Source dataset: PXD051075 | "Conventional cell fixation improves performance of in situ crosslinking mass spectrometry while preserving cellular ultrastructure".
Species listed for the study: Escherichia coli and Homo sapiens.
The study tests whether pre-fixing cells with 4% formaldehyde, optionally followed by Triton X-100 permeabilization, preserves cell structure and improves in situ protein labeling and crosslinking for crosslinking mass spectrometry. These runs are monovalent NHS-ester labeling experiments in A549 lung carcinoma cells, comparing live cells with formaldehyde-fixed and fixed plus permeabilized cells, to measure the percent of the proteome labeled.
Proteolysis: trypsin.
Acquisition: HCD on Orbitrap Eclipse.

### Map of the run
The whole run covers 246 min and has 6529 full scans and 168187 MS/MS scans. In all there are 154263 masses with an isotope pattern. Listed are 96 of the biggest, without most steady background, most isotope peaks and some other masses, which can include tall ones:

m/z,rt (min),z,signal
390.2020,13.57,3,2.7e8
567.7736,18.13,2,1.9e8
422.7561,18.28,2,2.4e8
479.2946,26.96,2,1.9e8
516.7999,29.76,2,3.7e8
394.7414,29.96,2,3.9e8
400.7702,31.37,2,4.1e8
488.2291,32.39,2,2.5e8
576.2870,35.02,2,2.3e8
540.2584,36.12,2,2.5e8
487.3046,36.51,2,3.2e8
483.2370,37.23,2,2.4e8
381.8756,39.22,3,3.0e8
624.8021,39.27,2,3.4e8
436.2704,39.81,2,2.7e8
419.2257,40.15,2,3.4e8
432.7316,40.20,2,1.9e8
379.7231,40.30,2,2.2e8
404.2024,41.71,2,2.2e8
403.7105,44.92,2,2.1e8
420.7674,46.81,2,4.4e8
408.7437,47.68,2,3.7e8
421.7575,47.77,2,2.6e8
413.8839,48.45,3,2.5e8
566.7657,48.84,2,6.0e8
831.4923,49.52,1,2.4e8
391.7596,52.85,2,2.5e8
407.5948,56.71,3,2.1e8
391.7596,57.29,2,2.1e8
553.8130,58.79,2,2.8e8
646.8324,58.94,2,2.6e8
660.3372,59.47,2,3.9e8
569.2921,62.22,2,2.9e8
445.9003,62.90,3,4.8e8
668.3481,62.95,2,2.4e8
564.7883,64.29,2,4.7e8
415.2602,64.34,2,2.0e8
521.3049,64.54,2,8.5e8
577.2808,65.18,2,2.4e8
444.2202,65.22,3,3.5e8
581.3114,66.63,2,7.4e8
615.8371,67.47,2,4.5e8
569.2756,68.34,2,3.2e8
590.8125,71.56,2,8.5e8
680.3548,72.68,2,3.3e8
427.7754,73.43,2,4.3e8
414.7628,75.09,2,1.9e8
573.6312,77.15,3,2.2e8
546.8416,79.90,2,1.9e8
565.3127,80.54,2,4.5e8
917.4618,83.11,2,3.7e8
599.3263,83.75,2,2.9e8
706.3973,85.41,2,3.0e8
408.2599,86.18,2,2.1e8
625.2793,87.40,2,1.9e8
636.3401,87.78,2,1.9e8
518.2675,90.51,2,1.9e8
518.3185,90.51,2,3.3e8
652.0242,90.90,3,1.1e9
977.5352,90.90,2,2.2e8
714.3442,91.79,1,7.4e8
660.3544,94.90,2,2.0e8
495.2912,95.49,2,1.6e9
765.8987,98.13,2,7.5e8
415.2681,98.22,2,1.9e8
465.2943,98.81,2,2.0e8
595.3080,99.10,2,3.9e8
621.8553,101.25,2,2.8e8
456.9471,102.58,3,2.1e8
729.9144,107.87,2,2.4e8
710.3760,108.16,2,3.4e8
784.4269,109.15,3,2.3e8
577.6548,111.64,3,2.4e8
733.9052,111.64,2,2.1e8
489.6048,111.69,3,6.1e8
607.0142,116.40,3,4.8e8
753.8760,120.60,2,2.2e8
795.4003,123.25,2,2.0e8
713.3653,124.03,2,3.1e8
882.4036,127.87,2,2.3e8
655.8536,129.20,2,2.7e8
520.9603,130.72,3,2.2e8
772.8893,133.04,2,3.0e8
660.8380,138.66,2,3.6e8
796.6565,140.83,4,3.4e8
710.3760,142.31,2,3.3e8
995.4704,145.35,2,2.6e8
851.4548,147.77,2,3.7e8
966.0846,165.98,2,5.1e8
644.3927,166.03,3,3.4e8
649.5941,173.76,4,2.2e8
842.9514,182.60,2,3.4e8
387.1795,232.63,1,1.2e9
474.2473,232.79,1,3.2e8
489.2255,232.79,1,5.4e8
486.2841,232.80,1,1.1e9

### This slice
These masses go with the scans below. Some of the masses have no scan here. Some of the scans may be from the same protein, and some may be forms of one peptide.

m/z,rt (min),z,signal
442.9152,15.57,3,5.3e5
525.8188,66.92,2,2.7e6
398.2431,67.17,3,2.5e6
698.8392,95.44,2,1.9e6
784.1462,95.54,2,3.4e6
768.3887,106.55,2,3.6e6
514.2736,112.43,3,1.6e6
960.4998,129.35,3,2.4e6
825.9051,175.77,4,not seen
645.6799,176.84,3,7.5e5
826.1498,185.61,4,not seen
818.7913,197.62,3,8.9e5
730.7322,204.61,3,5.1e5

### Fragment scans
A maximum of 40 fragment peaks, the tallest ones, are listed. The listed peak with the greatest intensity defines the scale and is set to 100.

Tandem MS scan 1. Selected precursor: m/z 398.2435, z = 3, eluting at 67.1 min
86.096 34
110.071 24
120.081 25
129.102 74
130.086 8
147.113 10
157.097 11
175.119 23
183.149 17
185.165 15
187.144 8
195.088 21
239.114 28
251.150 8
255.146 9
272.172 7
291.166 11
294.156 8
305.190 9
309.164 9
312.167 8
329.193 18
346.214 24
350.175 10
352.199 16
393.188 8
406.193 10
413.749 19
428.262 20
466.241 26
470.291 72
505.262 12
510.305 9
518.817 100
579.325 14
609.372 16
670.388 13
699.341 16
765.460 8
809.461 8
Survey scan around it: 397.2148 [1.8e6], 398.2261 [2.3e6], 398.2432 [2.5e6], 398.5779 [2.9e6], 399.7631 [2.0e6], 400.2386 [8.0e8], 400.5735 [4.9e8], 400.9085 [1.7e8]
Matches:
* GVPIRLEVGPR | 99%
Source protein: Bifunctional glutamate/proline--tRNA ligase (EPRS1, P07814)
Assignments: 86.10 [imm. L/I] | 129.10 [a2] | 157.10 [b2] | 175.12 [y1] | 255.15 [y2-NH3] | 272.17 [y2] | 312.17 [y3-NH3] | 329.19 [y3] | 346.21 [y9(3+)] | 413.75 [y7(2+)] | 428.26 [y4] | 470.29 [y8(2+)] | 510.31 [y9-NH3(2+)] | 518.82 [y9(2+)] | 609.37 [int. PIRLE] | 670.39 [y6] | 765.46 [b7] | 809.46 [y7-NH3]

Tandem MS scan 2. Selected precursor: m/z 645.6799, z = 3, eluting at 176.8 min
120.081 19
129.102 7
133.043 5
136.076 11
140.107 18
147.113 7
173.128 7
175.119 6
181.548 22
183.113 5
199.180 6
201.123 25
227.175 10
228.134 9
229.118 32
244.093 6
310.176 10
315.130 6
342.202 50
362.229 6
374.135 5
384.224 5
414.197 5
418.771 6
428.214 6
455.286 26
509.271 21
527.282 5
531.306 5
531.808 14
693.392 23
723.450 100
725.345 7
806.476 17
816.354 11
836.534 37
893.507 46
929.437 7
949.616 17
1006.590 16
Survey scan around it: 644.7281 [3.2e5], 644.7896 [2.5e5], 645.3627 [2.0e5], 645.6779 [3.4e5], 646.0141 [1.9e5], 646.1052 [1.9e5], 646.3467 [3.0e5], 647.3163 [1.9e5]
Matches:
* INEAVEC[Carbamidomethyl]LLSLK[Propionyl]AQYK | 90%
Source protein: Bifunctional glutamate/proline--tRNA ligase (EPRS1, P07814)
Assignments: 129.10 [y1-H2O] | 133.04 [imm. C(cam)] | 136.08 [imm. Y] | 147.11 [y1] | 228.13 [b2] | 310.18 [y2] | 315.13 [int. NEA] | 384.22 [int. K[Propionyl]AQ] | 414.20 [int. NEAV] | 428.21 [b4] | 509.27 [y4] | 527.28 [b5] | 693.39 [y5] | 806.48 [y6] | 816.35 [b7] | 893.51 [y7] | 929.44 [b8] | 1006.59 [y8]

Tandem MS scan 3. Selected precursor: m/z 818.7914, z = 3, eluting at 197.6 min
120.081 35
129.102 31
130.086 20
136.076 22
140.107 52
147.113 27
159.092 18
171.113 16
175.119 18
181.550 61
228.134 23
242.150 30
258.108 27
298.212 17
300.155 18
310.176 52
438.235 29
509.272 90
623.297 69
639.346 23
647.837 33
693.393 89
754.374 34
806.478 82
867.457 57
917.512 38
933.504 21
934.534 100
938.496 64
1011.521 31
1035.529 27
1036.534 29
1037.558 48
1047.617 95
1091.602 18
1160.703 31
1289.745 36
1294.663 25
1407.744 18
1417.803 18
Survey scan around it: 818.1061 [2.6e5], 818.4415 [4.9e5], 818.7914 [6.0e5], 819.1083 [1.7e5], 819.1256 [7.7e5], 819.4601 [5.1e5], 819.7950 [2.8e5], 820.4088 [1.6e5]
Matches:
* APKDQVDIAVQELLQLK[Propionyl]AQYK | 90%
Source protein: Bifunctional glutamate/proline--tRNA ligase (EPRS1, P07814)
Assignments: 129.10 [y1-H2O] | 130.09 [y1-NH3] | 136.08 [imm. Y] | 147.11 [y1] | 171.11 [int. AV] | 228.13 [int. QV] | 242.15 [int. LQ] | 258.11 [int. QE] | 298.21 [int. LK[Propionyl]] | 300.16 [int. DIA] | 310.18 [y2] | 438.24 [y3] | 509.27 [y4] | 639.35 [b6] | 647.84 [b12(2+)] | 693.39 [y5] | 754.37 [b7] | 806.48 [y6] | 867.46 [b8] | 917.51 [y7-NH3] | 934.53 [y7] | 938.50 [b9] | 1037.56 [b10] | 1047.62 [y8] | 1160.70 [y9] | 1289.75 [y10] | 1294.66 [b12] | 1407.74 [b13] | 1417.80 [y11]

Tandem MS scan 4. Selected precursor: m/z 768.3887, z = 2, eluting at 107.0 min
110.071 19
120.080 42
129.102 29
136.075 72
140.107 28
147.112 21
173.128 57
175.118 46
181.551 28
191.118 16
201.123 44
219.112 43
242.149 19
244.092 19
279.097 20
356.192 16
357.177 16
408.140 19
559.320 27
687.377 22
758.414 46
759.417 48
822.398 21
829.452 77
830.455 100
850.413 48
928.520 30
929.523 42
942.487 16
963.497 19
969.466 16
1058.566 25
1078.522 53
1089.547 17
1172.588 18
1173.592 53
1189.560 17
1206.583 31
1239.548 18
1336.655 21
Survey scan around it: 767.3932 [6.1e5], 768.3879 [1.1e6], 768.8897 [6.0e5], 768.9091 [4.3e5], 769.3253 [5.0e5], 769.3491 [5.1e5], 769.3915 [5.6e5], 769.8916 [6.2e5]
Matches:
* SLYDEVAAQGEVVR | 99%
Source protein: Bifunctional glutamate/proline--tRNA ligase (EPRS1, P07814)
Assignments: 136.08 [imm. Y] | 173.13 [a2] | 175.12 [y1] | 201.12 [b2] | 242.15 [int. VAA] | 408.14 [int. YDE] | 559.32 [y5] | 687.38 [y6] | 758.41 [y7] | 829.45 [y8] | 928.52 [y9] | 1172.59 [y11]

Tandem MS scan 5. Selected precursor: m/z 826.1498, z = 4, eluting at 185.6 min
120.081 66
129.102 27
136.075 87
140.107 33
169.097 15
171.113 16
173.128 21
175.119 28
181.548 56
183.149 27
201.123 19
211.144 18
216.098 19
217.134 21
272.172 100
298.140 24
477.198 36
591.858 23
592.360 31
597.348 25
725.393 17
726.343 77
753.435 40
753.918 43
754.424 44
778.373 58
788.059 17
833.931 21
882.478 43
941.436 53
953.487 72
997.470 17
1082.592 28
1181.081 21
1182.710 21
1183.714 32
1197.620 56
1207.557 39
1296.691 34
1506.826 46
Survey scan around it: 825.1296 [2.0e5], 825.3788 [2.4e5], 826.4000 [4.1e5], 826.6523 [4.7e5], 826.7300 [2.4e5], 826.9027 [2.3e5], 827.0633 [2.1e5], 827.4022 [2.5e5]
Matches:
* TGN[Deamidated]KYNVYPTYDFAC[Carbamidomethyl]PIVDSIEGVTHALR | 45%
* TGNKYN[Deamidated]VYPTYDFAC[Carbamidomethyl]PIVDSIEGVTHALR | 40%
* something else | 15%
Positional isomers that this scan does not fully resolve.
Source protein: Bifunctional glutamate/proline--tRNA ligase (EPRS1, P07814)
Assignments for the first candidate: 120.08 [imm. F] | 136.08 [imm. Y] | 173.13 [int. SI-CO] | 175.12 [y1] | 183.15 [int. PI-CO] | 201.12 [int. SI] | 211.14 [int. PI] | 477.20 [int. PTYD] | 597.35 [y5] | 753.44 [y7] | 753.92 [y14(2+)] | 754.42 [y14(2+) M+1] | 778.37 [b7] | 833.93 [y15(2+)] | 882.48 [y8] | 941.44 [b8] | 1082.59 [y10] | 1181.08 [y21(2+)] | 1197.62 [y11] | 1296.69 [y12] | 1506.83 [y14]

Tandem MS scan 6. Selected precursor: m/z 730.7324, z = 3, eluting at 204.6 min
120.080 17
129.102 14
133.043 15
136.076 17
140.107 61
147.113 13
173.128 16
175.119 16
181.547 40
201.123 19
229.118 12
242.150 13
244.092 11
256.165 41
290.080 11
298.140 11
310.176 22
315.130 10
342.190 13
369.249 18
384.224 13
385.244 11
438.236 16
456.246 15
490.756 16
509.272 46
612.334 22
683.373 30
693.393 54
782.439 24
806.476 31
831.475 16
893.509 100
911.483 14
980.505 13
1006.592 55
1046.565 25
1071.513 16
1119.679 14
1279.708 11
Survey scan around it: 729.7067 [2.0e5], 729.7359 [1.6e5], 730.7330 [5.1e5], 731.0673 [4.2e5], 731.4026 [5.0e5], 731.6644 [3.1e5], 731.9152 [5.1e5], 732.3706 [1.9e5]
Against scan 2, the neutral mass is about 255.16 Da heavier. Recurring here: scan 2's y1, y2, y4, y5, y6, y7 and y8. Shifted by that mass: scan 2's b4 to 683.37 (b6 here), b5 to 782.44 (b7 here), b7 to 1071.51 (b9 here).
Matches:
* AK[Propionyl]INEAVEC[Carbamidomethyl]LLSLK[Propionyl]AQYK | 80%
* something else | 20%
Source protein: Bifunctional glutamate/proline--tRNA ligase (EPRS1, P07814), if the peptide is right
Assignments: 129.10 [y1-H2O] | 133.04 [imm. C(cam)] | 136.08 [imm. Y] | 147.11 [y1] | 173.13 [int. LS-CO] | 201.12 [int. LS] | 229.12 [int. VE] | 242.15 [b4(2+)] | 244.09 [int. NE] | 256.17 [b2] | 290.08 [int. EC[Carbamidomethyl]] | 310.18 [y2] | 315.13 [int. NEA] | 342.19 [b6(2+)] | 369.25 [b3] | 384.22 [int. K[Propionyl]AQ] | 385.24 [int. SLK[Propionyl]] | 438.24 [y3] | 456.25 [b8(2+)] | 509.27 [y4] | 612.33 [b5] | 683.37 [b6] | 693.39 [y5] | 782.44 [b7] | 806.48 [y6] | 893.51 [y7] | 911.48 [b8] | 1006.59 [y8] | 1071.51 [b9] | 1119.68 [y9] | 1279.71 [y10]

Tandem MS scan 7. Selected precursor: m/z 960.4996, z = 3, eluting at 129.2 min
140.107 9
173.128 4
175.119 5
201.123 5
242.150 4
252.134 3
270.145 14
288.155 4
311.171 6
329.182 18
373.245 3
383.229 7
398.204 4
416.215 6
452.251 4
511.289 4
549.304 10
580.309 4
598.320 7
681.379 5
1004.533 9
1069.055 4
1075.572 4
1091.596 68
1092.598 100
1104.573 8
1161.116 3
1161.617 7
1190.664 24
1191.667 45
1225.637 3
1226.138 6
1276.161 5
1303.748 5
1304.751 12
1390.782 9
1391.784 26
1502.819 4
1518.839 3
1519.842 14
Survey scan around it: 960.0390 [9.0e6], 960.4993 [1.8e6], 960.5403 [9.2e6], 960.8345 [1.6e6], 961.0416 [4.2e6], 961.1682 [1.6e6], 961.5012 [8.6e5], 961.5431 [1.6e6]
Matches:
* SGK[Propionyl]TELAEPIAIRPTSETVMYPAYAK | 40%
* something else | 60%
Source protein: Bifunctional glutamate/proline--tRNA ligase (EPRS1, P07814), if the peptide is right
Assignments: 201.12 [y2-NH3] | 311.17 [b3-H2O] | 329.18 [b3] | 452.25 [y4] | 549.30 [y5] | 1004.53 [y18(2+)] | 1069.06 [y19(2+)] | 1075.57 [b20-H2O(2+)] | 1104.57 [y20(2+)] | 1161.12 [y21(2+)] | 1161.62 [y21(2+) M+1] | 1225.64 [y22(2+)] | 1226.14 [y22(2+) M+1] | 1276.16 [y23(2+)] | 1502.82 [b14-NH3] | 1519.84 [b14]

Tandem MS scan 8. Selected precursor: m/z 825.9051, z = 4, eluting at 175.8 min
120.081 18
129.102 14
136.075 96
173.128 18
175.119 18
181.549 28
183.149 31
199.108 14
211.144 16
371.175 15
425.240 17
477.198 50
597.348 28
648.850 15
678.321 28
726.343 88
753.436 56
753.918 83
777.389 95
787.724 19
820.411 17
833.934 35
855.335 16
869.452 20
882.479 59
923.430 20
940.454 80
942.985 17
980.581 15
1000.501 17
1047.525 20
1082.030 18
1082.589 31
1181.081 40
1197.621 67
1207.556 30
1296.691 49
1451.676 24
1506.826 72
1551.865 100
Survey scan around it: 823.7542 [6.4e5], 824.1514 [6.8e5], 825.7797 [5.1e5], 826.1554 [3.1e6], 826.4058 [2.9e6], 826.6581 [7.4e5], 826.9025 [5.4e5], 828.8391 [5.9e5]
Matches:
* TGNKYNVYPTYDFAC[Carbamidomethyl]PIVDSIEGVTHALR | 99%
Source protein: Bifunctional glutamate/proline--tRNA ligase (EPRS1, P07814)
Assignments: 120.08 [imm. F] | 136.08 [imm. Y] | 175.12 [y1] | 183.15 [int. PI-CO] | 199.11 [int. PT] | 211.14 [int. PI] | 371.18 [int. C[Carbamidomethyl]PI] | 425.24 [int. PIVD] | 477.20 [int. PTYD] | 597.35 [y5] | 648.85 [y12(2+)] | 678.32 [b6] | 753.44 [y7] | 753.92 [y14(2+)] | 777.39 [b7] | 787.72 [y21(3+)] | 833.93 [y15(2+)] | 869.45 [y16(2+)] | 882.48 [y8] | 923.43 [b8-NH3] | 940.45 [b8] | 942.99 [y17(2+)] | 1000.50 [y18(2+)] | 1082.03 [y19(2+)] | 1082.59 [y10] | 1181.08 [y21(2+)] | 1197.62 [y11] | 1296.69 [y12] | 1506.83 [y14]

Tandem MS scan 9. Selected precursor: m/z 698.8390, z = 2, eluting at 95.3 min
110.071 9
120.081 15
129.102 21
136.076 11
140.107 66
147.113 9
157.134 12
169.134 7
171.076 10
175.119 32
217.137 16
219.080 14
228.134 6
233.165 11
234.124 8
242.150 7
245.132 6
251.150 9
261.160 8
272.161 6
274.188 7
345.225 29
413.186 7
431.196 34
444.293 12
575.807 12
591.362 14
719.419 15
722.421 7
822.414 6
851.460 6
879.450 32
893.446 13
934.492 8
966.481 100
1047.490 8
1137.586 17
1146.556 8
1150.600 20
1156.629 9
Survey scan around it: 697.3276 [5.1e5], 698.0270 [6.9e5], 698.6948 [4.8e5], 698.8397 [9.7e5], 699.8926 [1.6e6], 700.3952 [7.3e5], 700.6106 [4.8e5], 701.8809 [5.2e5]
Matches:
* DMK[Propionyl]SC[Carbamidomethyl]QFVAVR | 90%
Source protein: Bifunctional glutamate/proline--tRNA ligase (EPRS1, P07814)
Assignments: 120.08 [imm. F] | 175.12 [y1] | 219.08 [a2] | 272.16 [int. K[Propionyl]S] | 274.19 [y2] | 345.23 [y3] | 413.19 [b3-H2O] | 431.20 [b3] | 444.29 [y4] | 575.81 [y9(2+)] | 591.36 [y5] | 719.42 [y6] | 879.45 [y7] | 966.48 [y8] | 1150.60 [y9]

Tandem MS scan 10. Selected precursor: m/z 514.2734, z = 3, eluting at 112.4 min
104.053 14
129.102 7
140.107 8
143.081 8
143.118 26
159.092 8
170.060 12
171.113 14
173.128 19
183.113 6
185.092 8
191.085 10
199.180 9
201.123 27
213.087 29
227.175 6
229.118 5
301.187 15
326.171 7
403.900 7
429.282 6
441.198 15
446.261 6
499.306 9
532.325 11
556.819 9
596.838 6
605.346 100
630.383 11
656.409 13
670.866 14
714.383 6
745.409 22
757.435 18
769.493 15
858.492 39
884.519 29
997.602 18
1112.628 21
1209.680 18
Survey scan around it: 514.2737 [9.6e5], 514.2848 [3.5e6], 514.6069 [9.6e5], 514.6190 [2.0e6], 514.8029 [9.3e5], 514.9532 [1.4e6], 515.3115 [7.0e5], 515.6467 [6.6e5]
Matches:
* WEFK[Propionyl]HPQPFLR | 35%
* something else | 65%
Source protein: Bifunctional glutamate/proline--tRNA ligase (EPRS1, P07814), if the peptide is right
Assignments: 159.09 [imm. W] | 532.33 [y4] | 757.44 [y6]

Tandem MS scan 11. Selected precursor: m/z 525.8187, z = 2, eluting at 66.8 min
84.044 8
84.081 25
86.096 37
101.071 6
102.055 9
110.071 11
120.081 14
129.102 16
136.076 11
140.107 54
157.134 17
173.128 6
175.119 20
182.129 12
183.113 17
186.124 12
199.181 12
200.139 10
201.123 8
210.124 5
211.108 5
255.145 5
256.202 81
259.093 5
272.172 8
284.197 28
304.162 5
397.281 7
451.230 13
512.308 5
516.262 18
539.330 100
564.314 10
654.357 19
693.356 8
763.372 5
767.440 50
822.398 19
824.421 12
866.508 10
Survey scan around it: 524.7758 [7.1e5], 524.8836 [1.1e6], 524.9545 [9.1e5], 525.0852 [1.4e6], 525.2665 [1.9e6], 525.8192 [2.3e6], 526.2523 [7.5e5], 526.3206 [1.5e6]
Matches:
* K[Propionyl]VIDPVAPR | 90%
Source protein: Bifunctional glutamate/proline--tRNA ligase (EPRS1, P07814)
Assignments: 86.10 [imm. L/I] | 157.13 [a1] | 175.12 [y1] | 255.15 [y2-NH3] | 256.20 [a2] | 272.17 [y2] | 284.20 [b2] | 397.28 [b3] | 512.31 [b4] | 539.33 [y5] | 654.36 [y6] | 767.44 [y7] | 866.51 [y8]

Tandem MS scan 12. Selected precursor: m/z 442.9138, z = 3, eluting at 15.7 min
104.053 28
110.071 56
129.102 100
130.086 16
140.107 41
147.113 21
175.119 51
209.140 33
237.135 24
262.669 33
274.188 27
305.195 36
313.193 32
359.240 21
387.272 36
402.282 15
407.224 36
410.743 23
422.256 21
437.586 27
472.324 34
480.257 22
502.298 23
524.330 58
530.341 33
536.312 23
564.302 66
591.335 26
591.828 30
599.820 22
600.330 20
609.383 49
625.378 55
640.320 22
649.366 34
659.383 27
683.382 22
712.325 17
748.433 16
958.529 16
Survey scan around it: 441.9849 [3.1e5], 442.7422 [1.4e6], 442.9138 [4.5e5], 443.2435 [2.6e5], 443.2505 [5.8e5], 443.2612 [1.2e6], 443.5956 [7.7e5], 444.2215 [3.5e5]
Matches:
* KAPAPFRPASER | 90%
Assignments: 175.12 [y1] | 480.26 [y8(2+)] | 564.30 [y10(2+)] | 599.82 [y11(2+)]

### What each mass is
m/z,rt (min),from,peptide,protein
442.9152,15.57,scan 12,KAPAPFRPASER,-
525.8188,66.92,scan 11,K[Propionyl]VIDPVAPR,EPRS1
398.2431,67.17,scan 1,GVPIRLEVGPR,EPRS1
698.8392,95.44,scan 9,DMK[Propionyl]SC[Carbamidomethyl]QFVAVR,EPRS1
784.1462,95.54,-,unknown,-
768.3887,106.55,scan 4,SLYDEVAAQGEVVR,EPRS1
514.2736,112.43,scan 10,WEFK[Propionyl]HPQPFLR (only a guess),"EPRS1, if the peptide is right"
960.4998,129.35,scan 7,SGK[Propionyl]TELAEPIAIRPTSETVMYPAYAK (only a guess),"EPRS1, if the peptide is right"
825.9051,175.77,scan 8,TGNKYNVYPTYDFAC[Carbamidomethyl]PIVDSIEGVTHALR,EPRS1
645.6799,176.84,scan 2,INEAVEC[Carbamidomethyl]LLSLK[Propionyl]AQYK,EPRS1
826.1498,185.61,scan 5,TGN[Deamidated]KYNVYPTYDFAC[Carbamidomethyl]PIVDSIEGVTHALR (site uncertain),EPRS1
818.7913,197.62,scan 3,APKDQVDIAVQELLQLK[Propionyl]AQYK,EPRS1
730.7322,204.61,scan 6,AK[Propionyl]INEAVEC[Carbamidomethyl]LLSLK[Propionyl]AQYK (uncertain),"EPRS1, if the peptide is right"

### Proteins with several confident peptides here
- Scans 1, 2, 3, 4, 5, 8, 9 and 11: 7 peptides of Bifunctional glutamate/proline--tRNA ligase (EPRS1, P07814). These scans cover residues 367-395, 498-506, 825-838, 850-865, 923-943 and 1362-1383 of its 1512 residues. Scans 6, 7 and 10 may belong here too.